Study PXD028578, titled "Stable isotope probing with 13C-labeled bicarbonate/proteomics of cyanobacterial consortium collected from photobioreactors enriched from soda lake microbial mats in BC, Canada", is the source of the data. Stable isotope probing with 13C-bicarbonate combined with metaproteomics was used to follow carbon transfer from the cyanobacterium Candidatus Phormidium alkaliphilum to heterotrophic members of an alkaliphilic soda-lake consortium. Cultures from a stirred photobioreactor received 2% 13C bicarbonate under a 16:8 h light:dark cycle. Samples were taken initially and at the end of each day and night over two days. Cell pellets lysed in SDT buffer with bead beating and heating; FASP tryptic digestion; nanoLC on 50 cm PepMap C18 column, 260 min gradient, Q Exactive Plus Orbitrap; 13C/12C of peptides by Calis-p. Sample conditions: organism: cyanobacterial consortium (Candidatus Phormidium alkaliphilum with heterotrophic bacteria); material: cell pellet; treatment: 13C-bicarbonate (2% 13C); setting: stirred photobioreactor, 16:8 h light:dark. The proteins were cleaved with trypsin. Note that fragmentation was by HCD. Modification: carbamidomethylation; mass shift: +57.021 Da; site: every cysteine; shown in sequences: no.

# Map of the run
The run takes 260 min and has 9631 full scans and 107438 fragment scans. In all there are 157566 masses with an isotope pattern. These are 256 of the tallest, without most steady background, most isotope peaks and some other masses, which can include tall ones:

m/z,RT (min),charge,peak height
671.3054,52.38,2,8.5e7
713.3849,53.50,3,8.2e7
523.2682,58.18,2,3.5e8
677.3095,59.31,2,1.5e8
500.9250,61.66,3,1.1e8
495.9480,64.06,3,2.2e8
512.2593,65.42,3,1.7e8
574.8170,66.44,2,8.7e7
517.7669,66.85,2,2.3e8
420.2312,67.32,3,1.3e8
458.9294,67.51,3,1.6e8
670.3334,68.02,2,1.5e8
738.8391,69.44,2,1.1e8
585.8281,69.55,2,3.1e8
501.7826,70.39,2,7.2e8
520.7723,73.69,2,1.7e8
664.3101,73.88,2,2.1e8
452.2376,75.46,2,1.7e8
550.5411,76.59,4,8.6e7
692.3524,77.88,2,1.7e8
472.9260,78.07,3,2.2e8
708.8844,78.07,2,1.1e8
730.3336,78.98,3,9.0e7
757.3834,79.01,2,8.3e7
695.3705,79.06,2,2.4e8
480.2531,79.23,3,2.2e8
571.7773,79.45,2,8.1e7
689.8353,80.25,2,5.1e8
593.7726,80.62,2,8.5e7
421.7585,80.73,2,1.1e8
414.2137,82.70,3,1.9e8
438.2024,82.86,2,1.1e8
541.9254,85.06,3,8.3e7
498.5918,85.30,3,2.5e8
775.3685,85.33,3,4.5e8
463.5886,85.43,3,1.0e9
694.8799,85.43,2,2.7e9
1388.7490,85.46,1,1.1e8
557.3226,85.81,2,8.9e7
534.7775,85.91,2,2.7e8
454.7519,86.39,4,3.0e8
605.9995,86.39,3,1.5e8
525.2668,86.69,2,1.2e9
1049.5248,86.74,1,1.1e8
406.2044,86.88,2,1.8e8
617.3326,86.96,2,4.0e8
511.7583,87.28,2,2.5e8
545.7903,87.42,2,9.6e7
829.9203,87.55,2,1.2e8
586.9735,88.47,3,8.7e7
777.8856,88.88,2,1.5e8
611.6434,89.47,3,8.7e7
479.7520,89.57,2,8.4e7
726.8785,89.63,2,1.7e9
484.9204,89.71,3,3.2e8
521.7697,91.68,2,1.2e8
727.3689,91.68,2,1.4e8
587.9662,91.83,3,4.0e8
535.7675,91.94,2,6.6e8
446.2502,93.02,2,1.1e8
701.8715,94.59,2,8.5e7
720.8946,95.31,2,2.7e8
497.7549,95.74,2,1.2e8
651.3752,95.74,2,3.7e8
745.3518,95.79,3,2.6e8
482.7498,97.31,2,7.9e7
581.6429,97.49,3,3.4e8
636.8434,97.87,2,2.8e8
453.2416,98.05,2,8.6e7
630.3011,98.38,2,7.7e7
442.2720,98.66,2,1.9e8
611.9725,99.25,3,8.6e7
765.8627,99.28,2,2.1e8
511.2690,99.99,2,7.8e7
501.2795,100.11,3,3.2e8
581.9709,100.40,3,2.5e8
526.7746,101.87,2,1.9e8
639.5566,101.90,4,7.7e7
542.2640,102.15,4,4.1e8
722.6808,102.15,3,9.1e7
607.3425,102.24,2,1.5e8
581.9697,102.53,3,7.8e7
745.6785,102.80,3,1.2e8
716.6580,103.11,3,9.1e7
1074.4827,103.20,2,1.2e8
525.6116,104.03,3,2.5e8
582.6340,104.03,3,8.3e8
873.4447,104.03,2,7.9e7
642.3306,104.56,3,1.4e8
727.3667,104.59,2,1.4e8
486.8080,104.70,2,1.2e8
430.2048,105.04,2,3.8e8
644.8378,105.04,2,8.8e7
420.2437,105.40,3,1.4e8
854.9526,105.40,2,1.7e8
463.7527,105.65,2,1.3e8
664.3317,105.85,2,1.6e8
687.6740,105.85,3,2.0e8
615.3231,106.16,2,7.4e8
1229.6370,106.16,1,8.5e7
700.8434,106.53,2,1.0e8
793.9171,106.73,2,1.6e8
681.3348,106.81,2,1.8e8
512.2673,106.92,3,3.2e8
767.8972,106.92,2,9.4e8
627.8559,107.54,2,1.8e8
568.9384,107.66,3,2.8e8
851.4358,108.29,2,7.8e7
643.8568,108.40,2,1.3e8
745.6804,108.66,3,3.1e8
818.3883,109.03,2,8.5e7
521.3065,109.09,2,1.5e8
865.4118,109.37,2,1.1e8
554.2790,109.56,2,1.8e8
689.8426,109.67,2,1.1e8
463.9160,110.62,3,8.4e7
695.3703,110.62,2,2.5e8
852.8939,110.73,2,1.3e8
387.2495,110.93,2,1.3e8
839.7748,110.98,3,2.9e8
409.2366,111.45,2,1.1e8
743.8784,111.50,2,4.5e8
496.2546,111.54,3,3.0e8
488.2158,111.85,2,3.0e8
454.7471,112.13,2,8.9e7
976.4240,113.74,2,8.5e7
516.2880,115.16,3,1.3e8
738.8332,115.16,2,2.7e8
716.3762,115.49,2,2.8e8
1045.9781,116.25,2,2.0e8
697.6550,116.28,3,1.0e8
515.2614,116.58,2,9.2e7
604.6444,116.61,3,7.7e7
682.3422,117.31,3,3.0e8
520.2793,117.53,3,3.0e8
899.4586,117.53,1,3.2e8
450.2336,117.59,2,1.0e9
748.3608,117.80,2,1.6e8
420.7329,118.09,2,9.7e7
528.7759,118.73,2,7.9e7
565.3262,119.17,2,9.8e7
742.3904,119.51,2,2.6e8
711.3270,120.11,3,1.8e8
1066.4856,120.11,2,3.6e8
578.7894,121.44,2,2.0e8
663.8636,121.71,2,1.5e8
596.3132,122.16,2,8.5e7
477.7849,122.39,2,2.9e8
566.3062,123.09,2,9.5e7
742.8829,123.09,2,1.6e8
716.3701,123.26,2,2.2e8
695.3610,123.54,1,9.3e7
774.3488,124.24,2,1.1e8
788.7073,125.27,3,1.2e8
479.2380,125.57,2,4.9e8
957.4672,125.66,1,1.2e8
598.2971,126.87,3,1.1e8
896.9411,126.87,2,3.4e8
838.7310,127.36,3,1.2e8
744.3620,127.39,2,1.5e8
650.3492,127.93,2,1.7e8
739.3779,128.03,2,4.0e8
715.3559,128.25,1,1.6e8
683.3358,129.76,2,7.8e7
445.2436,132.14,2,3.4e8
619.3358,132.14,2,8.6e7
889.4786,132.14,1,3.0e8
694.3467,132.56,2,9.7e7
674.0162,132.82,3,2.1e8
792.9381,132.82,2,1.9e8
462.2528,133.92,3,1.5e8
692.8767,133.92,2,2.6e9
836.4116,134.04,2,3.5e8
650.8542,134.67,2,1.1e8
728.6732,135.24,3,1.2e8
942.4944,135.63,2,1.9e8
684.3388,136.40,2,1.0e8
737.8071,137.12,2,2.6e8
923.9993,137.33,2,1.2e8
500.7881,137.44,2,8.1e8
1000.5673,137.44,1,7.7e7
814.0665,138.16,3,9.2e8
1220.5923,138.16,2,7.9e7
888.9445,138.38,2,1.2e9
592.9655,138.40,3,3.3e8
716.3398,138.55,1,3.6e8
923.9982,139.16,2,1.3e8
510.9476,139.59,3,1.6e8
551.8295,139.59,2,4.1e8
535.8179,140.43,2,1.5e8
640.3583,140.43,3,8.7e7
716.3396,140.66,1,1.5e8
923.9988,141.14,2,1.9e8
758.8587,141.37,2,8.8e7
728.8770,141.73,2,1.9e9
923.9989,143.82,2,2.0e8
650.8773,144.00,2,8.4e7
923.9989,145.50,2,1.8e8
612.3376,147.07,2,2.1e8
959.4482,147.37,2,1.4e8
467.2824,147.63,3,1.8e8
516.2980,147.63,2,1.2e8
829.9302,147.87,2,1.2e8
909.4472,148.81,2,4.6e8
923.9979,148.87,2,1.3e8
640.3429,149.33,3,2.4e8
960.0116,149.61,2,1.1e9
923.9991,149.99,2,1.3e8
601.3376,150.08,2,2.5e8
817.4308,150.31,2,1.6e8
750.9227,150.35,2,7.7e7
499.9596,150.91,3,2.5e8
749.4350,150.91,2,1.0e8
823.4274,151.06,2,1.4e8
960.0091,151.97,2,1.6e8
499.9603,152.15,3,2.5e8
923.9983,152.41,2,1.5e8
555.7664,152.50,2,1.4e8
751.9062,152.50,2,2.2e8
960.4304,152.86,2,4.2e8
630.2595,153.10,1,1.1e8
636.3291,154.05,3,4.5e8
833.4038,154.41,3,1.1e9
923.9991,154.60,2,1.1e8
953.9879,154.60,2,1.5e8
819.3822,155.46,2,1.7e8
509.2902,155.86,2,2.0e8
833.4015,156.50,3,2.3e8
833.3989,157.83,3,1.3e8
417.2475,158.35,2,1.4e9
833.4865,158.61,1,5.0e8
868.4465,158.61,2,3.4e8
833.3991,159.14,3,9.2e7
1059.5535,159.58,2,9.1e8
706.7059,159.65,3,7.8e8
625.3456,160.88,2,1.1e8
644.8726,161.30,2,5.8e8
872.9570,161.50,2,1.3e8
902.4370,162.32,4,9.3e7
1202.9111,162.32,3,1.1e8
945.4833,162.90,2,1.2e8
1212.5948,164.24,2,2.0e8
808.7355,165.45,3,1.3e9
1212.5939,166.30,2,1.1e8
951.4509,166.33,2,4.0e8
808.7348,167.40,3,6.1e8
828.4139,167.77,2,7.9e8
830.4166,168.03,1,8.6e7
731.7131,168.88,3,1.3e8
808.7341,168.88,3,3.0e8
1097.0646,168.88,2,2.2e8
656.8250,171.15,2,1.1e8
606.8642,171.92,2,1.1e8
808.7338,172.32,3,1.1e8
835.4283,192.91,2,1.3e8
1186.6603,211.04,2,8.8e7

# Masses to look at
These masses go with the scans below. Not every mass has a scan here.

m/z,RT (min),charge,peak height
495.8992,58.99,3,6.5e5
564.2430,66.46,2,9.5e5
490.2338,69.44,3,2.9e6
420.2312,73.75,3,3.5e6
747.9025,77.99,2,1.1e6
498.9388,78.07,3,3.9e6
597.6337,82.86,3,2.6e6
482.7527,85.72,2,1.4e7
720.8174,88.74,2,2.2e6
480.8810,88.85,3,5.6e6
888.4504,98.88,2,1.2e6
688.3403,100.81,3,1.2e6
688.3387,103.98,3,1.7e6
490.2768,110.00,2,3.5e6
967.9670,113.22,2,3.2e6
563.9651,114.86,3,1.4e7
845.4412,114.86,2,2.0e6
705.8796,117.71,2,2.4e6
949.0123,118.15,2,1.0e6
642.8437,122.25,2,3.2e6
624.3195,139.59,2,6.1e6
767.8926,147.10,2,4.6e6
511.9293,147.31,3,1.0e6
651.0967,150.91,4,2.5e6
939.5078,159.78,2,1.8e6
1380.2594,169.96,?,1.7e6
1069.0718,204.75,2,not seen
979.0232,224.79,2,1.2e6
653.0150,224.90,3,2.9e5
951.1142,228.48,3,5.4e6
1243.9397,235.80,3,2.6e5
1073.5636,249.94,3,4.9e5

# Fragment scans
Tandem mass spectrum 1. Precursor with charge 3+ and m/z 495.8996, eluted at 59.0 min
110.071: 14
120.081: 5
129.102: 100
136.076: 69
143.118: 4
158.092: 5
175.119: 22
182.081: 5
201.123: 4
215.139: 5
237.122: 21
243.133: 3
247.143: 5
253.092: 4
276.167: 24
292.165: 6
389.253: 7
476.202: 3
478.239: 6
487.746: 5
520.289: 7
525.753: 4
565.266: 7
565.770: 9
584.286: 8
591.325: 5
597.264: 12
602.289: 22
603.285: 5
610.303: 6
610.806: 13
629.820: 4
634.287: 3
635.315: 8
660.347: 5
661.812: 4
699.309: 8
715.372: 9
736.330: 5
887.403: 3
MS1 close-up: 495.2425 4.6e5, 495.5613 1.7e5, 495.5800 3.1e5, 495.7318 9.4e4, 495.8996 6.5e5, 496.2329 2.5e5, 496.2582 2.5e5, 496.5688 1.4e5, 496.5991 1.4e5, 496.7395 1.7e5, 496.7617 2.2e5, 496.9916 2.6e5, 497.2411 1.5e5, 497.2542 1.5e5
Fragment annotation: y1 +R at 175.119, y4 +YM(+15.99)V at 584.286, y5 +D at 699.309, y7(2+) +DH at 476.202, y9(2+) +IE at 597.264, b2 +YK at 292.165, y1-NH3 at 158.092, y4-CH4SO at 520.289, y5-CH4SO at 635.315, y7-CH4SO at 887.403, y9-CH4SO(2+) at 565.266, imm(H) at 110.071, imm(Y) at 136.076, y9-CH4SO(2+) iso1 at 565.770
Suggested sequence: YKIEDHDYM(+15.99)VR picked at isotope +1 (confidence 99%)

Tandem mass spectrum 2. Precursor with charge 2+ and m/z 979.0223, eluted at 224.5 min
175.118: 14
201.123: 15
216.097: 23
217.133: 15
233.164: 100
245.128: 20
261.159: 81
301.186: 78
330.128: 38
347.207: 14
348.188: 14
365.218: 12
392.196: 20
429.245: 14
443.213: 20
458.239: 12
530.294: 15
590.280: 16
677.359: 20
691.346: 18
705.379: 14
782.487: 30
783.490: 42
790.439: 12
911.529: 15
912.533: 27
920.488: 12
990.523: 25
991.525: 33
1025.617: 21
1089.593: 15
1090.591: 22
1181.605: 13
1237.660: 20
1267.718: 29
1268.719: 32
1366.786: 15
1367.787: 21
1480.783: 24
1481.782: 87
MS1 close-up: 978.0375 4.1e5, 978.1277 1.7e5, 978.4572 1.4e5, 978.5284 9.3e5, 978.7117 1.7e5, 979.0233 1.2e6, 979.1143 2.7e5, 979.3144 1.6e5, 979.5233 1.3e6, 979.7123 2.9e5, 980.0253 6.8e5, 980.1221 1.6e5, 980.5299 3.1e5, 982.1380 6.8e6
Fragment annotation: y3 +PGK at 301.186, y5 +GA at 429.245, y6 +T at 530.294, y7 +F at 677.359, y8 +I at 790.439, y10 +AE at 990.523, y11 +V at 1089.593, y14 +PFF at 1480.783, b2 +FL at 261.159, b3 +S at 348.188, b4-H2O at 458.239, a2 at 233.164, int PFF at 392.196, int PFFVAE at 691.346, y10 iso1 at 991.525, y11 iso1 at 1090.591, y14 iso1 at 1481.782
Suggested sequence: FLSQPFFVAEIFTGAPGK picked at isotope +1 (confidence 99%)

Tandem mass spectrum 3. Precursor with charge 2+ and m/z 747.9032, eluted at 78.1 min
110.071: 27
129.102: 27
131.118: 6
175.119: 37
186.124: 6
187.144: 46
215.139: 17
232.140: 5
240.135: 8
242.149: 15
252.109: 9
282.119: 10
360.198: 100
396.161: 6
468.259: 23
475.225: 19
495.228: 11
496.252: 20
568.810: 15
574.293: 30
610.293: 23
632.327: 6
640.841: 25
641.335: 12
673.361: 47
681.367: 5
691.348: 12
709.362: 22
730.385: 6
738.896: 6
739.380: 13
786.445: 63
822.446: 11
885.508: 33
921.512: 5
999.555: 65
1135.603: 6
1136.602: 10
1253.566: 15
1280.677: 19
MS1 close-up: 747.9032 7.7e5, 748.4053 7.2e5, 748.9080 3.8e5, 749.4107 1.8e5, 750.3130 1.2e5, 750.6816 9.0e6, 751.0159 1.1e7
Fragment annotation: y1 +R at 175.119, y3 +GQ at 360.198, y4 +D at 475.225, y5 +V at 574.293, y6 +V at 673.361, y7 +L at 786.445, y8 +V at 885.508, y9 +N at 999.555, y10(2+) +H at 568.810, y12 +SG at 1280.677, y12(2+) at 640.841, b2 +TL at 215.139, b5 +SGH at 496.252, b6 +N at 610.293, b7 +V at 709.362, b8 +L at 822.446, b9 +V at 921.512, b11 +VD at 1135.603, y12-NH3(2+) at 632.327, b7-H2O at 691.348, a2 at 187.144, a5 at 468.259, a7 at 681.367, parent-H2O(2+) at 738.896, int HN at 252.109, int SGH at 282.119, int SGHN at 396.161, imm(H) at 110.071
Suggested sequence: TLSGHNVLVVDGQR (confidence 99%)

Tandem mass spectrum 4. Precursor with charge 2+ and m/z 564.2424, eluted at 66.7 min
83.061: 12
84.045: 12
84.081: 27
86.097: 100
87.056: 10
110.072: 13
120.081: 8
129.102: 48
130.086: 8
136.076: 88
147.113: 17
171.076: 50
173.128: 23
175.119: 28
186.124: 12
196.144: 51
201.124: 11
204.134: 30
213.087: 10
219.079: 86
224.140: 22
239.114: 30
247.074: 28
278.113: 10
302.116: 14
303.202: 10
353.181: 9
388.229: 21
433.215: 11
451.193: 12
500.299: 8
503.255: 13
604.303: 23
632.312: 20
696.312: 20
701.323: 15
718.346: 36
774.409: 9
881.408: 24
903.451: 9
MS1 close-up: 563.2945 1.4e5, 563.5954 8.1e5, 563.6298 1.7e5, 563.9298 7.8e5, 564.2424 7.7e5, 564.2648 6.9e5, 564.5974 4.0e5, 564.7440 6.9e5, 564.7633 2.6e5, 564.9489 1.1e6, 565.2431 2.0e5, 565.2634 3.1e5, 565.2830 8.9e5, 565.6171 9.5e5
Fragment annotation: y1 +R at 175.119, y3 +VN at 388.229, y4 +D at 503.255, y5 +T at 604.303, y6 +N at 718.346, y7 +Y at 881.408, b2 +DM at 247.074, y6-NH3 at 701.323, a2 at 219.079, imm(N) at 87.056, imm(Y) at 136.076
Suggested sequence: DMYNTDVNR (confidence 99%)

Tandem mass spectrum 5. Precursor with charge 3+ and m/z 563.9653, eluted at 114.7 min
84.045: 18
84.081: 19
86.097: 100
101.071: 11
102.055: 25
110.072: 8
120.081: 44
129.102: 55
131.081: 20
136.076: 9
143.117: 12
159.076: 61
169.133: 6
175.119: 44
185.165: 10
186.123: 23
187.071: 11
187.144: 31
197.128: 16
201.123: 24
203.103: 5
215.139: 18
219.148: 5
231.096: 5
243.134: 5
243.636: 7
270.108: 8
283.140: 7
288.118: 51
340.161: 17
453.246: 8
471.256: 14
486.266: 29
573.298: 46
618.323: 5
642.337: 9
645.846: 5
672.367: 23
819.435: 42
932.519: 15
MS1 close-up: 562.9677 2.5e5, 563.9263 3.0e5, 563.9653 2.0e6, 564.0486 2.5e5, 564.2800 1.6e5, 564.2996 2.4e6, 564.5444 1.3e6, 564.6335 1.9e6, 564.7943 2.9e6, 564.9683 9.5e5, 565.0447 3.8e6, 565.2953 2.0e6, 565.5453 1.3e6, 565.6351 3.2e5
Fragment annotation: y1 +R at 175.119, y4 +PVD at 486.266, y4(2+) at 243.636, y5 +S at 573.298, y6 +V at 672.367, y7 +F at 819.435, y8 +I at 932.519, b2 +TG at 159.076, b3 +E at 288.118, b3-H2O at 270.108, b13-H2O(2+) at 642.337, a2 at 131.081, int PV-CO at 169.133, int GK at 186.123, int GE at 187.071, int PV at 197.128, int EI-CO at 215.139, int EI at 243.134, imm(E-H2O) at 84.045, imm(K-NH3) at 84.081, imm(L/I) at 86.097, imm(E) at 102.055, imm(F) at 120.081
Suggested sequence: TGEIGDGKIFVSPVDR (confidence 99%)

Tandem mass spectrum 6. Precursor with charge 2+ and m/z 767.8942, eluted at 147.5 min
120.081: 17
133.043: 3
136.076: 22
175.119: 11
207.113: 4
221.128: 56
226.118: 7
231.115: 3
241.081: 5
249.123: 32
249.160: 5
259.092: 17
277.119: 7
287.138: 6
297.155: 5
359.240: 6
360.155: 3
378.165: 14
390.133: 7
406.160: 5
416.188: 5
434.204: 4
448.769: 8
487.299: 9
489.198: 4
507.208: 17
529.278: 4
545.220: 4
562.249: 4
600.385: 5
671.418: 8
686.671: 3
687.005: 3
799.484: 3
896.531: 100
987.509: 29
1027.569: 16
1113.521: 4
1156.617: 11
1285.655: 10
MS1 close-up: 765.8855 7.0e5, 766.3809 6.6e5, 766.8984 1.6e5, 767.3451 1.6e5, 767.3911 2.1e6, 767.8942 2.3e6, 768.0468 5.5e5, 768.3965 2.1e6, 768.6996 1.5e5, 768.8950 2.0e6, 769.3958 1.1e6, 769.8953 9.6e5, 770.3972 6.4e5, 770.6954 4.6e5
Fragment annotation: y1 +R at 175.119, y3 +AL at 359.240, y4 +Q at 487.299, y5 +I at 600.385, y6 +A at 671.418, y7 +Q at 799.484, y8 +P at 896.531, y8(2+) at 448.769, y9 +M at 1027.569, y10 +E at 1156.617, y11 +E at 1285.655, b2 +TF at 249.123, b3 +E at 378.165, b4 +E at 507.208, b2-H2O at 231.115, b3-H2O at 360.155, b4-H2O at 489.198, a2 at 221.128, int PQ at 226.118, int EE-H2O at 241.081, int EE at 259.092, int FE at 277.119, int PQA at 297.155, int EEM at 390.133, int FEE at 406.160, imm(F) at 120.081
Suggested sequence: TFEEMPQAIQALR picked at isotope +1 (confidence 99%)

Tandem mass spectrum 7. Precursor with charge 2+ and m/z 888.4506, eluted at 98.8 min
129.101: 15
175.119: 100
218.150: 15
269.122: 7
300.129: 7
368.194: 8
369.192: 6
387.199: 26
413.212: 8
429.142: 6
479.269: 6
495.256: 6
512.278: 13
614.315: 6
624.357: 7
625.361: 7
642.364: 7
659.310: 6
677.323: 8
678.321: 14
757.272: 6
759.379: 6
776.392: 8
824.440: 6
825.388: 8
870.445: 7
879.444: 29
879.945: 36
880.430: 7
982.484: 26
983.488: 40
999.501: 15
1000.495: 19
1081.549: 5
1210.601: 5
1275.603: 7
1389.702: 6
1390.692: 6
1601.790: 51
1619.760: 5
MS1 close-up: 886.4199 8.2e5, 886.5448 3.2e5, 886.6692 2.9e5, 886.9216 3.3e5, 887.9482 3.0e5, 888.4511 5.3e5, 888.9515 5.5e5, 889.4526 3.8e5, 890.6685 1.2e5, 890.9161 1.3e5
Fragment annotation: y1 +R at 175.119, y3 +PD at 387.199, y5 +VR at 642.364, y8 +PME at 999.501, y11 +YQV at 1389.702, b7 at 677.323, b8 +V at 776.392, y3-H2O at 369.192, y5-H2O at 624.357, y8-NH3 at 982.484, y9-NH3 at 1081.549, y14-NH3 at 1601.790, b5-H2O at 368.194, b7-H2O at 659.310, a2 at 129.101, parent-NH3(2+) at 879.444, y5-H2O iso1 at 625.361, b7 iso1 at 678.321, parent-NH3(2+) iso1 at 879.945, y8-NH3 iso1 at 983.488
Suggested sequence: VGGATYQVPMEVRPDR picked at isotope +1 (confidence 90%)

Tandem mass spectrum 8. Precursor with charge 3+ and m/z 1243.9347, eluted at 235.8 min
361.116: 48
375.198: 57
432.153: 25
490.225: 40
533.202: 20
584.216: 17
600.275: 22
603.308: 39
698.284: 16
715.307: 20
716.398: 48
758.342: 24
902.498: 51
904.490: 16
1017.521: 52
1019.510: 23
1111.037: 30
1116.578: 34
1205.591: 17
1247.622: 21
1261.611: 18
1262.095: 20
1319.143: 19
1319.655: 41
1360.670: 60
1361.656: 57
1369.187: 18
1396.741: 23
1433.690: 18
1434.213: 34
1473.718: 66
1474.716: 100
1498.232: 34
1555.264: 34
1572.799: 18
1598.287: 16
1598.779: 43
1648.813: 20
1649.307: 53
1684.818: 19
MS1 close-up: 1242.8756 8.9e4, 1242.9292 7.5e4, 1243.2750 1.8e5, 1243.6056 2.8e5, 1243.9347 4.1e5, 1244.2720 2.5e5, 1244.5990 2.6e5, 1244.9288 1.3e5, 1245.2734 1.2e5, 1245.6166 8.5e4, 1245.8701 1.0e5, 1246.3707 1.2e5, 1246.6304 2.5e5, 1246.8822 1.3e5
Fragment annotation: y3 +EAR at 375.198, y4 +D at 490.225, y5 +I at 603.308, y6 +L at 716.398, y8 +SV at 902.498, y9 +D at 1017.521, y10 +V at 1116.578, y12 +DE at 1360.670, y13 +I at 1473.718, y14 +V at 1572.799, y20(2+) at 1205.591, y22(2+) +VQ(+0.98) at 1319.655, y23(2+) +V at 1369.187, y24(2+) +E at 1433.690, y25(2+) +E at 1498.232, y27(2+) +SI at 1598.287, y28(2+) +T at 1648.813, b3 +DNM at 361.116, b4 +A at 432.153, b5 +T at 533.202, y21-NH3(2+) at 1261.611, b7-H2O at 715.307, y13 iso1 at 1474.716, y27(2+) iso1 at 1598.779, y28(2+) iso1 at 1649.307
Suggested sequence: DNMATSIEEVVQ(+0.98)RPFNYCVIDEVDSVLIDEAR picked at isotope +2 (confidence 55%) / DNMATSIEEVVQRPFN(+0.98)YCVIDEVDSVLIDEAR picked at isotope +2 (confidence 30%)

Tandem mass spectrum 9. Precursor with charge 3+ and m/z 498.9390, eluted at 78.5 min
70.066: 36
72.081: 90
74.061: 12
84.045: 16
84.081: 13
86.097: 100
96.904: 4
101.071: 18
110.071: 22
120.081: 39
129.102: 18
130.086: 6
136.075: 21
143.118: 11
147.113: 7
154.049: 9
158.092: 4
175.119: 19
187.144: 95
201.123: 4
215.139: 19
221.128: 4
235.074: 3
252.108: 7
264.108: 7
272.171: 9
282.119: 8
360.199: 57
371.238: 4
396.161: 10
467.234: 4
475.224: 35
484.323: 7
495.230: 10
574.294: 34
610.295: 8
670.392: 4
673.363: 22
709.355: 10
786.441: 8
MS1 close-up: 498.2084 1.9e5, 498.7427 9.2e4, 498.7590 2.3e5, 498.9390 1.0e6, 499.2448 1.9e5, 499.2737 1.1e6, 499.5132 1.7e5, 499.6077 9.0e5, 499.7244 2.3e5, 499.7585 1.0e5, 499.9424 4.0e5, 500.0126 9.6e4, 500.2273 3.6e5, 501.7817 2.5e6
Same neutral mass as scan 3, at another charge and at about the same time. Shared peaks include that scan's b6, b7, y1, y3, y4, y5, y6 and y7.
Fragment annotation: y1 +R at 175.119, y3 +GQ at 360.199, y4 +D at 475.224, y5 +V at 574.294, y6 +V at 673.363, y7 +L at 786.441, b2 +TL at 215.139, b6 at 610.295, b7 +V at 709.355, y1-NH3 at 158.092, a1 at 74.061, a2 at 187.144, int LS at 201.123, int HN at 252.108, int SGH-H2O at 264.108, int SGH at 282.119, int SGHN at 396.161, imm(V) at 72.081, imm(Q-NH3) at 84.045, imm(L/I) at 86.097, imm(Q) at 101.071, imm(H) at 110.071
Suggested sequence: TLSGHNVLVVDGQR (confidence 99%)

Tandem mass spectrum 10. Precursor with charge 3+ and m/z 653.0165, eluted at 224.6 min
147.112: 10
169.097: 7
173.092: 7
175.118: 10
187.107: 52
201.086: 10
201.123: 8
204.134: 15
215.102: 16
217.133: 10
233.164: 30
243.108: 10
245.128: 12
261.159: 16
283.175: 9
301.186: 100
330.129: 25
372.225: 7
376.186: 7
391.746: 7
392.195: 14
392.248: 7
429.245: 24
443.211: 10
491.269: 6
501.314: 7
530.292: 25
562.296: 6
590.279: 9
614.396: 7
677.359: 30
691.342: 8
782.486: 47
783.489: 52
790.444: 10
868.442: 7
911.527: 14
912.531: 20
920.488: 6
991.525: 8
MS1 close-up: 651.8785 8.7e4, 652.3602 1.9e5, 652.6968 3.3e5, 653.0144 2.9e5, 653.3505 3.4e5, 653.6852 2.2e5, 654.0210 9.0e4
Fragment annotation: y1 +K at 147.112, y2 +G at 204.134, y3 +P at 301.186, y4 +A at 372.225, y5 +G at 429.245, y6 +T at 530.292, y7 +F at 677.359, y8 +I at 790.444, b2 +FL at 261.159, y2-NH3 at 187.107, y3-H2O at 283.175, a2 at 233.164, int AP at 169.097, int AE-CO at 173.092, int AE at 201.086, int LS at 201.123, int PF-CO at 217.133, int PF at 245.128, int PFF at 392.195, int PFFVAE at 691.342
Suggested sequence: FLSQPFFVAEIFTGAPGK picked at isotope +1 (confidence 99%)

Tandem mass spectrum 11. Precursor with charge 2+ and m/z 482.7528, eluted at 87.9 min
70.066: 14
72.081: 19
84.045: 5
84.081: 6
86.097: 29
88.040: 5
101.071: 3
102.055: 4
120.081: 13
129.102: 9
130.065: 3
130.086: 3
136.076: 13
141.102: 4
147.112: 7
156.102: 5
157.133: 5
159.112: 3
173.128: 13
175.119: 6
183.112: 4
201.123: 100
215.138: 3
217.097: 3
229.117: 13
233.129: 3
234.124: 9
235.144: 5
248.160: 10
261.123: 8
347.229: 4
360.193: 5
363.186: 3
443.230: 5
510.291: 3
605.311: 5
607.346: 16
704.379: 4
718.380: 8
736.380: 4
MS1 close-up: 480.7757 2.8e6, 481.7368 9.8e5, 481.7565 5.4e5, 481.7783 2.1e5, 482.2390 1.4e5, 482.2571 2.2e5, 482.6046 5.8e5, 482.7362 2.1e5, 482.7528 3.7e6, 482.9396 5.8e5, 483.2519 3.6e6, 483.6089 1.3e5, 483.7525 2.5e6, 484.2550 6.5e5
Fragment annotation: y1 +K at 147.112, y2 +T at 248.160, y3 +V at 347.229, y4 +Y at 510.291, y5 +P at 607.346, y6 +E at 736.380, b2 +DI at 229.117, y1-H2O at 129.102, y1-NH3 at 130.086, y6-H2O at 718.380, a1 at 88.040, a2 at 201.123, int PY-CO at 233.129, int PY at 261.123, int PYV at 360.193, imm(P) at 70.066, imm(V) at 72.081, imm(E-H2O) at 84.045, imm(K-NH3) at 84.081, imm(L/I) at 86.097, imm(E) at 102.055, imm(Y) at 136.076
Suggested sequence: DIEPYVTK (confidence 99%)

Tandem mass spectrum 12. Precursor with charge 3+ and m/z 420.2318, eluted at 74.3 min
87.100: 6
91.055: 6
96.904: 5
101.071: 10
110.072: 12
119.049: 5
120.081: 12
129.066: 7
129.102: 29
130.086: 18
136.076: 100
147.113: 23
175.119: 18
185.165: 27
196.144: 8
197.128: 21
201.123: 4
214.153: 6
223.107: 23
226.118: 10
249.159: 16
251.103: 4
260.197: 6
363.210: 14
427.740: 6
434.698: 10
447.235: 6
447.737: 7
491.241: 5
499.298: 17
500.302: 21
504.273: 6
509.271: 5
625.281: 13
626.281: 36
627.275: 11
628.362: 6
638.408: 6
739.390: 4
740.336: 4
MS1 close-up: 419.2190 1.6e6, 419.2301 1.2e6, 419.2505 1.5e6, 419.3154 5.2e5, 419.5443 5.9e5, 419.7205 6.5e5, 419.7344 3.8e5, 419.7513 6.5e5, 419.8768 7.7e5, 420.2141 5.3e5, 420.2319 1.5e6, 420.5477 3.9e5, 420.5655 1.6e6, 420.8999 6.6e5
Fragment annotation: y1 +K at 147.113, y2 +L at 260.197, y7(2+) at 427.740, y8(2+) +Y at 509.271, y1-H2O at 129.102, y1-NH3 at 130.086, b6-H2O at 740.336, b7-H2O(2+) at 434.698, b8-H2O(2+) at 491.241, a1 at 101.071, a2 at 214.153, imm(H) at 110.072, imm(Y) at 136.076
Suggested sequence: QIYSEHQILK (confidence 99%)

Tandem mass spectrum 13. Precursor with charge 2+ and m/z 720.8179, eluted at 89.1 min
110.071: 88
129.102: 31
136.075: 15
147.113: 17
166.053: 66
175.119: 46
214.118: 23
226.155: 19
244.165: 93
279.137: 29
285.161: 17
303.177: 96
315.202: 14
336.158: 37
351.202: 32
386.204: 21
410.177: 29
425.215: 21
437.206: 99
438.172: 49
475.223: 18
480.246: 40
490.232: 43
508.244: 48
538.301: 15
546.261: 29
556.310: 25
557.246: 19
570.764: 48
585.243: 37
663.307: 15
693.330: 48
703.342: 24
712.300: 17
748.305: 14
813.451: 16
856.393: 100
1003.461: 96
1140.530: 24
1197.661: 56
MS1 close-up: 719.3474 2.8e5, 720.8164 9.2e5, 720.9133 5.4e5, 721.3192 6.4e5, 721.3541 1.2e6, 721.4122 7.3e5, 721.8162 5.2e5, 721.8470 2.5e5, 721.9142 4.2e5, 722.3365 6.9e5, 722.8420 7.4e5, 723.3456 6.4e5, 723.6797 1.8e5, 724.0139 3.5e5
Fragment annotation: y1 +R at 175.119, y3 +GA at 303.177, y5 +GD at 475.223, y6 +A at 546.261, y7 +F at 693.330, y8 +Y at 856.393, y9 +F at 1003.461, y10 +H at 1140.530, y10(2+) at 570.764, y12(2+) +GQ at 663.307, b4 at 438.172, b5 +F at 585.243, b6 +Y at 748.305, a4 at 410.177, a5 at 557.246, parent-NH3(2+) at 712.300, imm(H) at 110.071, imm(Y) at 136.075
Suggested sequence: DGQHFYFAGDGAR (confidence 99%)

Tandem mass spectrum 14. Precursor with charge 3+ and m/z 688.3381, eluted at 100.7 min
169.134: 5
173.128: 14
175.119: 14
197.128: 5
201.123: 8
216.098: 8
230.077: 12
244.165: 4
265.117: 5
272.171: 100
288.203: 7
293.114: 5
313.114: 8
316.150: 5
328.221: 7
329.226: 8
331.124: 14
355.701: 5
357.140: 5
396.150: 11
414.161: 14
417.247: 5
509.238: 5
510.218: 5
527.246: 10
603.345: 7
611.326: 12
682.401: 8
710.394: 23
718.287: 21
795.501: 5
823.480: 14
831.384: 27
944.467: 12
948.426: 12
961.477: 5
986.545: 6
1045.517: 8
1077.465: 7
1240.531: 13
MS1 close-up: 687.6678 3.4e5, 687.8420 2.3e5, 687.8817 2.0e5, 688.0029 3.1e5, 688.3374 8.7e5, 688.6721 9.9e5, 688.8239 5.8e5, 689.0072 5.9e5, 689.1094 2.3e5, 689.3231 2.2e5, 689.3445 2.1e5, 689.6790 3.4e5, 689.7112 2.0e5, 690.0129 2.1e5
Fragment annotation: y1 +R at 175.119, y2 +I at 288.203, y3 +E at 417.247, y5 +SV at 603.345, y8 +DDD at 948.426, y9 +E at 1077.465, y10 +Y at 1240.531, b6 at 611.326, b7 +V at 710.394, b7(2+) at 355.701, b8 +I at 823.480, b9 +Y at 986.545, a7 at 682.401, int SVE at 316.150
Suggested sequence: RPGTAQVIYEDDDSVEIR (confidence 99%)

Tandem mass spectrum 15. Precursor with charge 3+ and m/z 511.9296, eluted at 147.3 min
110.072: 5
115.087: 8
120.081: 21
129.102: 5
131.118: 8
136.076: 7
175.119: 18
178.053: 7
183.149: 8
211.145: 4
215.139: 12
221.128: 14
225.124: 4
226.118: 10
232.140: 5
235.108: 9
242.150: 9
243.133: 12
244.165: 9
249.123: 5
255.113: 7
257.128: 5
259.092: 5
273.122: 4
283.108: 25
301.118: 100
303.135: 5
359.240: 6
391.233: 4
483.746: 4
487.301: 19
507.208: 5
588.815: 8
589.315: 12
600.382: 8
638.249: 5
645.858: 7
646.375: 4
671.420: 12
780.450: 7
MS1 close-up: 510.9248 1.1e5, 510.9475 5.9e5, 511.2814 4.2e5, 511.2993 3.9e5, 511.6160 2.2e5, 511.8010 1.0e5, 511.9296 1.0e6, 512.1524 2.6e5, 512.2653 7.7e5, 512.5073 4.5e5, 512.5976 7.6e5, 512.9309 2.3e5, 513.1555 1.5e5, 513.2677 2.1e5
Fragment annotation: y1 +R at 175.119, y3 +AL at 359.240, y4 +Q at 487.301, y5 +I at 600.382, y6 +A at 671.420, b2 +TF at 249.123, b4 +EE at 507.208, b5 +M at 638.249, a2 at 221.128, imm(F) at 120.081
Suggested sequence: TFEEMPQAIQALR (confidence 99%)

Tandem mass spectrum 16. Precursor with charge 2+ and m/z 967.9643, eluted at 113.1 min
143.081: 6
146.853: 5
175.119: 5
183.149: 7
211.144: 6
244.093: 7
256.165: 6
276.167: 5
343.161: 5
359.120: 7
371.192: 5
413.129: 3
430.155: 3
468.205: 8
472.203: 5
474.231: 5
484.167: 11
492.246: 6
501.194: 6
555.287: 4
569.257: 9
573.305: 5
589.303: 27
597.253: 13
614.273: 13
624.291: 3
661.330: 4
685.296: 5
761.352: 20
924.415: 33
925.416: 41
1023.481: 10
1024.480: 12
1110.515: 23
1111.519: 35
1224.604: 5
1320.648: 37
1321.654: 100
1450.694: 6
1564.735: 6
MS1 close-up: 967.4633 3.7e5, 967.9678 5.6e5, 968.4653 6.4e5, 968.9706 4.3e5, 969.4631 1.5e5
Fragment annotation: y1 +R at 175.119, y2 +T at 276.167, y5 +GQQ at 589.303, y7 +GD at 761.352, y8 +Y at 924.415, y9 +V at 1023.481, y10 +S at 1110.515, y12 +PI at 1320.648, b2 +AA at 143.081, b3 +L at 256.165, b4 +D at 371.192, b5-H2O at 468.205, b6-H2O at 597.253, y9 iso1 at 1024.480
Suggested sequence: AALDDEPISVYGDGQQTR (confidence 90%)

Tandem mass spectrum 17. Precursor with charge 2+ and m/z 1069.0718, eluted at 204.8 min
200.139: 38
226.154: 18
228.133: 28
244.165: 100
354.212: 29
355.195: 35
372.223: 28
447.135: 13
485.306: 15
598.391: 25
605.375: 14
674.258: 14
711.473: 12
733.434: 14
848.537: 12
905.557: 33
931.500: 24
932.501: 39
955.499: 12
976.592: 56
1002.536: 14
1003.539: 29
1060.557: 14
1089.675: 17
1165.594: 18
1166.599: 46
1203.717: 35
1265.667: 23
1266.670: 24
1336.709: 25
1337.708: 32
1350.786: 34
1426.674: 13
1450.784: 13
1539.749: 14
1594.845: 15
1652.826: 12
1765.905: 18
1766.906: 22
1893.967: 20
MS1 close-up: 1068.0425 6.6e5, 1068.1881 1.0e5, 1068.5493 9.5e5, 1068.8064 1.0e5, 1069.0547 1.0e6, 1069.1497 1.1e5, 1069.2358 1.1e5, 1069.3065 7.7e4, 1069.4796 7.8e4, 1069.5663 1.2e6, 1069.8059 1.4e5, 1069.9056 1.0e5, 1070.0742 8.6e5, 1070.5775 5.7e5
Fragment annotation: y2 +PK at 244.165, y3 +Q at 372.223, y4 +I at 485.306, y5 +L at 598.391, y6 +I at 711.473, y7 +H at 848.537, y8 +G at 905.557, y9 +A at 976.592, y10 +I at 1089.675, y11 +N at 1203.717, y12 +F at 1350.786, y17(2+) at 955.499, b2 +NL at 228.133, b6 at 674.258, b14 at 1539.749, b15 +L at 1652.826, b16 +I at 1765.905, b17 +Q at 1893.967, y2-H2O at 226.154, y3-H2O at 354.212, y3-NH3 at 355.195, y18-NH3(2+) at 1003.539, a2 at 200.139, parent-NH3(2+) at 1060.557, int TDDD at 447.135, b16 iso1 at 1766.906
Suggested sequence: NLTDDDLFNIAGHILIQPK (confidence 99%)

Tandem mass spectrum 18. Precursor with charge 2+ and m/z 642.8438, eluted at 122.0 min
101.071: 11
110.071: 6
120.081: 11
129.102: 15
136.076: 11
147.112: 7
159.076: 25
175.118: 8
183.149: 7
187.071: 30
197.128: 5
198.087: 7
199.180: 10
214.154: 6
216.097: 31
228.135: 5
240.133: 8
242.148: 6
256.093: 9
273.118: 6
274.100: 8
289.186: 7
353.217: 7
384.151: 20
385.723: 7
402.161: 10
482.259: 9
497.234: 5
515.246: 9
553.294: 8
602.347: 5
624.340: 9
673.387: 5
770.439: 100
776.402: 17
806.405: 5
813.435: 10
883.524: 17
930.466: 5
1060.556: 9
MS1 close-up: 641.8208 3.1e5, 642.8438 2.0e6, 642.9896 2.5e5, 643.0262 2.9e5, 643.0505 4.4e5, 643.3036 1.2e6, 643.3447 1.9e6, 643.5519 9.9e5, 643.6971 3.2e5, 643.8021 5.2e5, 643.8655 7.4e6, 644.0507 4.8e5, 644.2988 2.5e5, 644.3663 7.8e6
Fragment annotation: y1 +K at 147.112, y3 +AA at 289.186, y6 +ALE at 602.347, y7 +A at 673.387, y8 +P at 770.439, y8(2+) at 385.723, y9 +L at 883.524, b2 +DA at 187.071, b3 +S at 274.100, b4 +Q at 402.161, b5 +L at 515.246, y1-H2O at 129.102, b3-H2O at 256.093, b4-H2O at 384.151, b5-H2O at 497.234, a2 at 159.076, int SQ-H2O at 198.087, int QL-CO at 214.154, int SQ at 216.097, int PAA at 240.133, int QL at 242.148, int LPAA at 353.217, int PAALE at 482.259, int PAALEA at 553.294, imm(Q) at 101.071
Suggested sequence: DASQLPAALEAAK (confidence 99%)

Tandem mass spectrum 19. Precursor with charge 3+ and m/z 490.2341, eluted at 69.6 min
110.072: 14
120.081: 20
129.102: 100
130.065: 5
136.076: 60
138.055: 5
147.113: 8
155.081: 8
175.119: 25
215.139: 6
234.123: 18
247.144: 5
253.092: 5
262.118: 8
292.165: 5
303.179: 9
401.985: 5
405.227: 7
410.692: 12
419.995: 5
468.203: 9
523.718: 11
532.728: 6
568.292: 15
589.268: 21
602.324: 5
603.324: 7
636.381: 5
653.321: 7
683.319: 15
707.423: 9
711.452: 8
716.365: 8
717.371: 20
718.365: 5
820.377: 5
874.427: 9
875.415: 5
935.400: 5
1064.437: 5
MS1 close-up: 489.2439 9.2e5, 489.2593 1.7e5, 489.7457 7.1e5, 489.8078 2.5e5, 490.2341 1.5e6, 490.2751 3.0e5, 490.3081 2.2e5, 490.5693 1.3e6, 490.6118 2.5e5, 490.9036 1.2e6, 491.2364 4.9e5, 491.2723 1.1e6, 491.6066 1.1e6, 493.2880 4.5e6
Fragment annotation: y1 +R at 175.119, y3 +MV at 405.227, y4 +Y at 568.292, y5 +D at 683.319, y6 +H at 820.377, y6(2+) at 410.692, y7 +D at 935.400, y7(2+) at 468.203, y8 +E at 1064.437, y9(2+) +I at 589.268, y10(2+) +K at 653.321, b2 +YK at 292.165, b8(2+) at 532.728, y8-H2O(2+) at 523.718, int DH at 253.092, imm(H) at 110.072, imm(Y) at 136.076
Suggested sequence: YKIEDHDYMVR (confidence 99%)

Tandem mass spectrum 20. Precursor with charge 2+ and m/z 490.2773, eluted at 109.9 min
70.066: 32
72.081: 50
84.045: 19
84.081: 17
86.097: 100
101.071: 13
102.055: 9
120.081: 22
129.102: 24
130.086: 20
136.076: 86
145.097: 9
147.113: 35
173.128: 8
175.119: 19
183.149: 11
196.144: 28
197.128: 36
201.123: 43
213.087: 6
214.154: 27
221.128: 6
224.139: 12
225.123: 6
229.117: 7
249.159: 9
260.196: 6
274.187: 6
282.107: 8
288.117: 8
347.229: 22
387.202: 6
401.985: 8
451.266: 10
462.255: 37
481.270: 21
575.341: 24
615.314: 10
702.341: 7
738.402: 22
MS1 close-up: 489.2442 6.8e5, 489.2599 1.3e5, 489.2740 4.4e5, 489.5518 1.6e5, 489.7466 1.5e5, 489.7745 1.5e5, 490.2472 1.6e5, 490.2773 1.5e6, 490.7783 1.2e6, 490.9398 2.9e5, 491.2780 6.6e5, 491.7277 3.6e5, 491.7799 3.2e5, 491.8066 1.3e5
Fragment annotation: y1 +K at 147.113, y2 +L at 260.196, y3 +S at 347.229, y4 +D at 462.255, y5 +L at 575.341, y6 +Y at 738.402, y1-H2O at 129.102, y1-NH3 at 130.086, b2-H2O at 224.139, b2-NH3 at 225.123, b3-H2O at 387.202, b5-H2O at 615.314, b6-H2O at 702.341, a1 at 101.071, a2 at 214.154, parent-H2O(2+) at 481.270, int SL-CO at 173.128, int SL at 201.123, int LD at 229.117, imm(Q-NH3) at 84.045, imm(K-NH3) at 84.081, imm(L/I) at 86.097, imm(Y) at 136.076
Suggested sequence: QLYLDSLK (confidence 99%)

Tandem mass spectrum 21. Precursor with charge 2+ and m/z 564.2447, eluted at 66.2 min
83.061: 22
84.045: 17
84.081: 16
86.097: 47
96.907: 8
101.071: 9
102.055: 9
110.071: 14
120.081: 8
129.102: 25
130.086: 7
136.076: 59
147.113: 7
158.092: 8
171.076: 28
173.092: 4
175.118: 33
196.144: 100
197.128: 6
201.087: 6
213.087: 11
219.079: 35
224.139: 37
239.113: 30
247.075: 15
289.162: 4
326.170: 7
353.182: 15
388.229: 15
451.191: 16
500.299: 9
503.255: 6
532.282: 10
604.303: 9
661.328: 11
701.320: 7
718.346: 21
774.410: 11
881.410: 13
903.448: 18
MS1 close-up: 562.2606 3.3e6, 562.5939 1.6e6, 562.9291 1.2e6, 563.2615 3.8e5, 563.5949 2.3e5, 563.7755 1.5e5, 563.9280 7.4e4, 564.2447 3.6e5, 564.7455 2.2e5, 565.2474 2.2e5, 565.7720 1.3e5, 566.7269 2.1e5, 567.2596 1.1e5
The same precursor as scan 4. Recurring here: that scan's b2, y1, y3, y4, y5, y6 and y7.
Fragment annotation: y1 +R at 175.118, y2 +N at 289.162, y3 +V at 388.229, y4 +D at 503.255, y5 +T at 604.303, y6 +N at 718.346, y7 +Y at 881.410, b2 +DM at 247.075, y1-NH3 at 158.092, y6-NH3 at 701.320, a2 at 219.079, imm(Y) at 136.076
Suggested sequence: DMYNTDVNR (confidence 99%)

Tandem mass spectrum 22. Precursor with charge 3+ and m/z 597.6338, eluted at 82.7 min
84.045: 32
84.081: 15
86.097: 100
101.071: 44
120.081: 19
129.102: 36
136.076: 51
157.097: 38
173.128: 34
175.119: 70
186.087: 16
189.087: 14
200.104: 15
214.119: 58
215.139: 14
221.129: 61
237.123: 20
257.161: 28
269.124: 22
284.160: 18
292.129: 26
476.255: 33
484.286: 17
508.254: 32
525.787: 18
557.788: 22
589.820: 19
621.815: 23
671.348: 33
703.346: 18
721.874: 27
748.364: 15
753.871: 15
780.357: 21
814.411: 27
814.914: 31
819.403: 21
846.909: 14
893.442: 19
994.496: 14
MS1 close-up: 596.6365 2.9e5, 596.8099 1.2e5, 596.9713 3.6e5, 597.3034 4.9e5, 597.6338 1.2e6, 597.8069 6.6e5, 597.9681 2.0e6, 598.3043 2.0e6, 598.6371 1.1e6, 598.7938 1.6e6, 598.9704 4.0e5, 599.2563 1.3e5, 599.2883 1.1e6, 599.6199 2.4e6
Fragment annotation: y1 +R at 175.119, y8(2+) at 508.254, y9(2+) +V at 557.788, y10(2+) +Q at 621.815, y11(2+) +Y at 703.346, y12(2+) +T at 753.871, b2 +VG at 157.097, b3 +G at 214.119, y8-CH4SO(2+) at 476.255, y9-CH4SO(2+) at 525.787, y10-CH4SO(2+) at 589.820, y11-CH4SO(2+) at 671.348, y12-CH4SO(2+) at 721.874, a2 at 129.102, int GGA at 186.087, imm(E-H2O) at 84.045, imm(Q) at 101.071, imm(Y) at 136.076
Suggested sequence: VGGATYQVPM(+15.99)EVRPDR (confidence 99%)

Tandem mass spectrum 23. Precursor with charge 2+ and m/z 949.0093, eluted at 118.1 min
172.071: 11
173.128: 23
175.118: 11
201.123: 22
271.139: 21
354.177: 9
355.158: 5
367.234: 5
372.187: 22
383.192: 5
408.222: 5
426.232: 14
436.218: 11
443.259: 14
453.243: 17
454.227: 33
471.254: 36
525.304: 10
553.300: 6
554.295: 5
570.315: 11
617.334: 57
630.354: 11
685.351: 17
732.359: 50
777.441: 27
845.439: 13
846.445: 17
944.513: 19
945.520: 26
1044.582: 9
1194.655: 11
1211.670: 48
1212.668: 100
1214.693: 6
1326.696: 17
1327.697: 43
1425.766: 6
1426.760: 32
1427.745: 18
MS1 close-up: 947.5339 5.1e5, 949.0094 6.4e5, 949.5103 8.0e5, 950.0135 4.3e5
Fragment annotation: b2 +SL at 201.123, b4 +GN at 372.187, b5 +V at 471.254, b7 +VD at 685.351, b4-H2O at 354.177, b4-NH3 at 355.158, b5-H2O at 453.243, b5-NH3 at 454.227, b6-NH3 at 553.300, a2 at 173.128, a5 at 443.259, int GNV at 271.139, int PAVV at 367.234, int VDPA at 383.192
Suggested sequence: SLGNVVDPAVVINGGNNQK picked at isotope +2 (confidence 85%)

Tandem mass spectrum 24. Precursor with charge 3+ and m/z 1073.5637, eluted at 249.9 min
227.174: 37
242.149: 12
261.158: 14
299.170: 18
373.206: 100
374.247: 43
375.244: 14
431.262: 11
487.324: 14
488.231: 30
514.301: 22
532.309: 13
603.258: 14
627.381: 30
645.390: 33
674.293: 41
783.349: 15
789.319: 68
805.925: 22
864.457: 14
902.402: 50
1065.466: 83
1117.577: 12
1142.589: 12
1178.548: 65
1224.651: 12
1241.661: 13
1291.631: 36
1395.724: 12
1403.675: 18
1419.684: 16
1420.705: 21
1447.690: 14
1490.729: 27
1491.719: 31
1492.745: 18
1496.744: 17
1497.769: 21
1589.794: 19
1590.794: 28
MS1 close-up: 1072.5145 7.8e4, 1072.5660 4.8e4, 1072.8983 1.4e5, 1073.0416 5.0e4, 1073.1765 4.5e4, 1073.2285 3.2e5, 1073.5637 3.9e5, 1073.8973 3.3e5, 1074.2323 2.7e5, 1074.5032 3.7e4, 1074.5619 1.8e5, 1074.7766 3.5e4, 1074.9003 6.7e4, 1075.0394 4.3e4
Fragment annotation: y3 +PEK at 373.206, y4 +D at 488.231, y5 +D at 603.258, y6 +A at 674.293, y7 +D at 789.319, y8 +L at 902.402, y9 +Y at 1065.466, y10 +L at 1178.548, y11 +L at 1291.631, y12 +Q at 1419.684, y13 +A at 1490.729, y14 +V at 1589.794, b2 +II at 227.174, b4 +FL at 487.324, b6 +GT at 645.390, b12 at 1241.661, b6-H2O at 627.381, b15-H2O at 1496.744, int QL at 242.149, int IF at 261.158, int VAQ at 299.170, int IFLG at 431.262, y14 iso1 at 1590.794
Suggested sequence: IIFLGTPVDDAVADSIVAQLLYLDADDPEK picked at isotope +2 (confidence 99%)

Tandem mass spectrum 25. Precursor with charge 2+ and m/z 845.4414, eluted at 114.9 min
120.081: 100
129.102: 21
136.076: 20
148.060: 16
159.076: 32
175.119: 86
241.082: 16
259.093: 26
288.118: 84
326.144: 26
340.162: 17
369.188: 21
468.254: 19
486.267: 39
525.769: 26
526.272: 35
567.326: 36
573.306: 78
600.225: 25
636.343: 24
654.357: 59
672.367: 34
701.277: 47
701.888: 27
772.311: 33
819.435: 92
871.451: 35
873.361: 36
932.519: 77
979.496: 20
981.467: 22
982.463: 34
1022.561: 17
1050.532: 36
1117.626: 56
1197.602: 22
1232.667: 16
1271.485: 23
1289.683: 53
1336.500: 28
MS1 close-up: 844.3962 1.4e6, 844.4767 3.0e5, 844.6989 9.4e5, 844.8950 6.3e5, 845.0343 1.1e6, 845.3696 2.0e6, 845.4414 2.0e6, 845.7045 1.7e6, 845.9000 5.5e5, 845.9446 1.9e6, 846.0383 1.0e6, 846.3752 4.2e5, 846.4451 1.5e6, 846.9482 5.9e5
Same neutral mass as scan 5, at another charge and at about the same time. Shared peaks include that scan's b2, b3, y1, y4, y6, y7 and y8.
Fragment annotation: y1 +R at 175.119, y4 +PVD at 486.267, y6 +VS at 672.367, y7 +F at 819.435, y8 +I at 932.519, y10 +GK at 1117.626, y11 +D at 1232.667, y12 +G at 1289.683, y13(2+) +I at 701.888, b2 +TG at 159.076, b3 +E at 288.118, b9 at 871.451, y4-H2O at 468.254, y6-H2O at 654.357, y12-H2O(2+) at 636.343, imm(F) at 120.081
Suggested sequence: TGEIGDGKIFVSPVDR (confidence 99%)

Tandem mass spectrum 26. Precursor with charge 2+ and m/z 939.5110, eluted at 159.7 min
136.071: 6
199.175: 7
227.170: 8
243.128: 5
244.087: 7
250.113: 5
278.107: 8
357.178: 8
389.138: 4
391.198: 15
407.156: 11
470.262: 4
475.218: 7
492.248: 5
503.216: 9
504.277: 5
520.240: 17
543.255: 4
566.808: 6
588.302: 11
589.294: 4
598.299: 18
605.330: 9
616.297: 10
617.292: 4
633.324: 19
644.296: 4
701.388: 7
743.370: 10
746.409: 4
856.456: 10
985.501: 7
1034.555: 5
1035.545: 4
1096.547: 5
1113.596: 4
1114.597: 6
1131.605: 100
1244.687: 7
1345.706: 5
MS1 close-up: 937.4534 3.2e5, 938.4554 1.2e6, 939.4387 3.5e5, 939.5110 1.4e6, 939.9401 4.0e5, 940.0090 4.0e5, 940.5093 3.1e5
Fragment annotation: y9 at 1034.555, y10 +P at 1131.605, y11 +I at 1244.687, b4 at 470.262, b5 +Y at 633.324, b6 +I at 746.409, y10-H2O at 1113.596, b5-NH3 at 616.297, a5 at 605.330, int LEN at 357.178, int NYI at 391.198, int ENY at 407.156, int LENY at 520.240, int PPYNA at 543.255, y10-H2O iso1 at 1114.597
Suggested sequence: ILENYIPPYNATVIEK picked at isotope +1 (confidence 90%)

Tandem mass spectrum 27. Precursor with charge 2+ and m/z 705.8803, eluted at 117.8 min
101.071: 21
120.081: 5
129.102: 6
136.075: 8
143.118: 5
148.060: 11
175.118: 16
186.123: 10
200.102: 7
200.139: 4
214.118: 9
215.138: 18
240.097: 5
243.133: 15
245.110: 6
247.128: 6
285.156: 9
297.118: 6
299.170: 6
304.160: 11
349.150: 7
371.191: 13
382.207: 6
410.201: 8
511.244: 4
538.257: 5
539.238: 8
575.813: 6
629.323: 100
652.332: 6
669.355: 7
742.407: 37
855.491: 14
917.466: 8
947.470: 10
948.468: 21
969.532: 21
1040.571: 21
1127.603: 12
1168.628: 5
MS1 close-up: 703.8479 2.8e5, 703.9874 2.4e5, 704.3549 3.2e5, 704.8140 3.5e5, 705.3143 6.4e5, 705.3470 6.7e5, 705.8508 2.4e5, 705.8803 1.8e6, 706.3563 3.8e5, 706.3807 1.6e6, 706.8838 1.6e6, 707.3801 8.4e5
Fragment annotation: -
Suggested sequence: not identified

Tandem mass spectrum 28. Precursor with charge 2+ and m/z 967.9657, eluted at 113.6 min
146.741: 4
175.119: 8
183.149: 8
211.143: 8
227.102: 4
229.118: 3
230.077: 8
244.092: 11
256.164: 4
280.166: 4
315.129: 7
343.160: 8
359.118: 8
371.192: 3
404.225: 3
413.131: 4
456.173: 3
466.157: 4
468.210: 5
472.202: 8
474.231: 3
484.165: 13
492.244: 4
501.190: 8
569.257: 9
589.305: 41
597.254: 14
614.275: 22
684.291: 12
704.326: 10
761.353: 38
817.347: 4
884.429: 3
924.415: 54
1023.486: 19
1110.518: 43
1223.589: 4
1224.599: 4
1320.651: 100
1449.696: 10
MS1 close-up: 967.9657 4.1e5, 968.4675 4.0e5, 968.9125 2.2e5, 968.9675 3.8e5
The same precursor as scan 16. Recurring here: scan 16's b4, y1, y5, y7, y8, y9, y10 and y12.
Fragment annotation: y1 +R at 175.119, y3 +QT at 404.225, y5 +GQ at 589.305, y6 +D at 704.326, y7 +G at 761.353, y8 +Y at 924.415, y9 +V at 1023.486, y10 +S at 1110.518, y12 +PI at 1320.651, y13 +E at 1449.696, b3 +AAL at 256.164, b4 +D at 371.192, b5-H2O at 468.210, b6-H2O at 597.254, int PI-CO at 183.149, int PI at 211.143, int EP at 227.102, int LD at 229.118, int GDG at 230.077
Suggested sequence: AALDDEPISVYGDGQQTR (confidence 90%)

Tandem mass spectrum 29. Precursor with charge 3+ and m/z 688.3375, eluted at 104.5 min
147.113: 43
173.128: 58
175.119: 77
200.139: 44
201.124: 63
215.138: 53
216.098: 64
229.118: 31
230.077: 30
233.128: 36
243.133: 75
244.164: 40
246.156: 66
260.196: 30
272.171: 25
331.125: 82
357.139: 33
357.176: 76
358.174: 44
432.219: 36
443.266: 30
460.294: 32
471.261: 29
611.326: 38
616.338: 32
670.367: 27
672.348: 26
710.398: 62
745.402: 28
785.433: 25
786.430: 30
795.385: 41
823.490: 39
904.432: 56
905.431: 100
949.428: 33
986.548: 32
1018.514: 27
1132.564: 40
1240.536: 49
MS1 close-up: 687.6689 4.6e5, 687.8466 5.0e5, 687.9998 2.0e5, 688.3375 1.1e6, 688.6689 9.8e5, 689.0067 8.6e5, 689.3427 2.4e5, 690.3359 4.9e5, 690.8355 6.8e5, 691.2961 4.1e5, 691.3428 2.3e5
Same precursor as scan 14, but 4 min later. Recurring here: that scan's b6, b7, b8, b9, y1 and y10.
Fragment annotation: y1 +R at 175.119, y10 at 1240.536, y16(2+) at 905.431, b6 at 611.326, b7 +V at 710.398, b8 +I at 823.490, b9 +Y at 986.548, b5-H2O(2+) at 233.128, int GTAQ at 358.174
Suggested sequence: RPGTAQVIYEDDDSVEIR (confidence 90%)

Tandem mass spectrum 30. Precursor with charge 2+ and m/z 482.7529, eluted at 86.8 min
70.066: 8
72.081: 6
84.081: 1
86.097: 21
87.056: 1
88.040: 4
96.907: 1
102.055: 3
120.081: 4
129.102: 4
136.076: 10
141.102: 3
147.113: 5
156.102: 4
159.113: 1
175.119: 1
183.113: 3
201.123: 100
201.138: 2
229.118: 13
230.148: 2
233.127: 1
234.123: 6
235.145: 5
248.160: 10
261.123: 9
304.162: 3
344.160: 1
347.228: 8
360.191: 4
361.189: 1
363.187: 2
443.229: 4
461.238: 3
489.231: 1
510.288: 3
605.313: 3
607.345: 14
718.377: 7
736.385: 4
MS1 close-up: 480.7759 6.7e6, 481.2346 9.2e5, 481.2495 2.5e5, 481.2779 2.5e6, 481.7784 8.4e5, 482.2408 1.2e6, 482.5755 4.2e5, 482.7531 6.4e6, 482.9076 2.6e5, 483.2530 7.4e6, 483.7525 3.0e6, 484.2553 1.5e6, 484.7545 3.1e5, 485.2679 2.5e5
Same precursor as scan 11. Shared peaks include that scan's b2, y1, y2, y3, y4, y5 and y6.
Fragment annotation: y1 +K at 147.113, y2 +T at 248.160, y3 +V at 347.228, y4 +Y at 510.288, y5 +P at 607.345, y6 +E at 736.385, b2 +DI at 229.118, y1-H2O at 129.102, y2-H2O at 230.148, y6-H2O at 718.377, a1 at 88.040, a2 at 201.123, int PY-CO at 233.127, int PY at 261.123, int PYV at 360.191, int PYVT at 461.238, int EPYV at 489.231, imm(P) at 70.066, imm(V) at 72.081, imm(K-NH3) at 84.081, imm(L/I) at 86.097, imm(E) at 102.055, imm(Y) at 136.076
Suggested sequence: DIEPYVTK (confidence 99%)

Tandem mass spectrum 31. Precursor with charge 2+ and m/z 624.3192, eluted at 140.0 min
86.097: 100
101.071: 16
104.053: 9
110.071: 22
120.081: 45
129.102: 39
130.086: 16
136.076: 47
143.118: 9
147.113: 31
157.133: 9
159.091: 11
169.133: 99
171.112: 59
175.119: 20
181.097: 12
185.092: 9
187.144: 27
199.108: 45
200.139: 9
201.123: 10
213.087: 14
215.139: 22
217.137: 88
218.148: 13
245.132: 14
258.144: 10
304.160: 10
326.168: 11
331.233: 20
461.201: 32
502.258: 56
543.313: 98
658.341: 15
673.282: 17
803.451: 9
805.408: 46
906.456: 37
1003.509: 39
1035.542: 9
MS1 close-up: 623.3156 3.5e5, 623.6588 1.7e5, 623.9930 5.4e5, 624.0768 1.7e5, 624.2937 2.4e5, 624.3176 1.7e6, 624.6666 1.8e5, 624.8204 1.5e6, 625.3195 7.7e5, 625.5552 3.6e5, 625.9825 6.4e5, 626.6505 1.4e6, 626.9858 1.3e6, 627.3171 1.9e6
Fragment annotation: y1 +K at 147.113, y2 +A at 218.148, y3 +I at 331.233, y5 +PD at 543.313, y6 +D at 658.341, y7 +F at 805.408, y8 +T at 906.456, y9 +P at 1003.509, y9(2+) at 502.258, b2 +LM at 245.132, y1-H2O at 129.102, y1-NH3 at 130.086, y2-H2O at 200.139, y2-NH3 at 201.123, a2 at 217.137, int PT-CO at 171.112, int PT-H2O at 181.097, int DP-CO at 185.092, int PT at 199.108, int DP at 213.087, int PDI at 326.168, int PTFD at 461.201, int PTFDPD at 673.282, imm(L/I) at 86.097, imm(M) at 104.053, imm(F) at 120.081
Suggested sequence: LMPTFDPDIAK (confidence 99%)

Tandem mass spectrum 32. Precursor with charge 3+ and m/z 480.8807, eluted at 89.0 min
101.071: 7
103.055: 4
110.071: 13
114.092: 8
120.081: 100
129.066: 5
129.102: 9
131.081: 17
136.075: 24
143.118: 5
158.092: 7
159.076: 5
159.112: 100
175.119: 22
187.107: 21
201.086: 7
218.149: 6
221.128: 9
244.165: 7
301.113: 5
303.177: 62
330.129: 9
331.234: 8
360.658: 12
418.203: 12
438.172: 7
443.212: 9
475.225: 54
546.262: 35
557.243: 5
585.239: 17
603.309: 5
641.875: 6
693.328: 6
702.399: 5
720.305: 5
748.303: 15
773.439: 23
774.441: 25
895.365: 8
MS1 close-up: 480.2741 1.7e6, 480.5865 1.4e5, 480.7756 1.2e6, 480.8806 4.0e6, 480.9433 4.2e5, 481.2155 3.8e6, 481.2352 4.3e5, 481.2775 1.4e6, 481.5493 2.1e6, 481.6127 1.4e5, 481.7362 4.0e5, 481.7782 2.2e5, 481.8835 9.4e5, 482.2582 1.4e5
The same neutral mass as scan 13, in a different charge state and at about the same time. The peaks in common include that scan's b4, b5, b6, y1, y3, y5, y6 and y7.
Fragment annotation: y1 +R at 175.119, y3 +GA at 303.177, y4 +D at 418.203, y5 +G at 475.225, y6 +A at 546.262, y7 +F at 693.328, b3 +DGQ at 301.113, b4 +H at 438.172, b5 +F at 585.239, b6 +Y at 748.303, b7 +F at 895.365, y1-NH3 at 158.092, a5 at 557.243, a6 at 720.305, int AG at 129.066, imm(Q) at 101.071, imm(H) at 110.071, imm(F) at 120.081, imm(Y) at 136.075
Suggested sequence: DGQHFYFAGDGAR (confidence 99%)

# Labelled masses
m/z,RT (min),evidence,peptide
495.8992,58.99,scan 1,YKIEDHDYM(+15.99)VR picked at isotope +1
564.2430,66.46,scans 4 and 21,DMYNTDVNR
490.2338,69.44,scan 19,YKIEDHDYMVR
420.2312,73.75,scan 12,QIYSEHQILK
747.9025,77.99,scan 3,TLSGHNVLVVDGQR
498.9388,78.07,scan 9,TLSGHNVLVVDGQR
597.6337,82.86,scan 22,VGGATYQVPM(+15.99)EVRPDR
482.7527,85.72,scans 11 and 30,DIEPYVTK
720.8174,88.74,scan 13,DGQHFYFAGDGAR
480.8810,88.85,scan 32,DGQHFYFAGDGAR
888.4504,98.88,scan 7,VGGATYQVPMEVRPDR picked at isotope +1
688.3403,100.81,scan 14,RPGTAQVIYEDDDSVEIR
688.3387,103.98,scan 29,RPGTAQVIYEDDDSVEIR
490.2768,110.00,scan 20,QLYLDSLK
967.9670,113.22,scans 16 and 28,AALDDEPISVYGDGQQTR
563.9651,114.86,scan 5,TGEIGDGKIFVSPVDR
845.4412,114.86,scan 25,TGEIGDGKIFVSPVDR
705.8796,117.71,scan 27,unknown
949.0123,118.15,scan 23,SLGNVVDPAVVINGGNNQK picked at isotope +2
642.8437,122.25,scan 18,DASQLPAALEAAK
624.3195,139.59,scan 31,LMPTFDPDIAK
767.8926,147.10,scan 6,TFEEMPQAIQALR picked at isotope +1
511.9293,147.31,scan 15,TFEEMPQAIQALR
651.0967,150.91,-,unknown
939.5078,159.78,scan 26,ILENYIPPYNATVIEK picked at isotope +1
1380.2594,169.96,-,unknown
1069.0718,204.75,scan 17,NLTDDDLFNIAGHILIQPK
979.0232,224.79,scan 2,FLSQPFFVAEIFTGAPGK picked at isotope +1
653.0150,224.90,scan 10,FLSQPFFVAEIFTGAPGK picked at isotope +1
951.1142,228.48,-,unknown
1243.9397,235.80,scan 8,DNMATSIEEVVQ(+0.98)RPFNYCVIDEVDSVLIDEAR picked at isotope +2 (uncertain)
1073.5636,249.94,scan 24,IIFLGTPVDDAVADSIVAQLLYLDADDPEK picked at isotope +2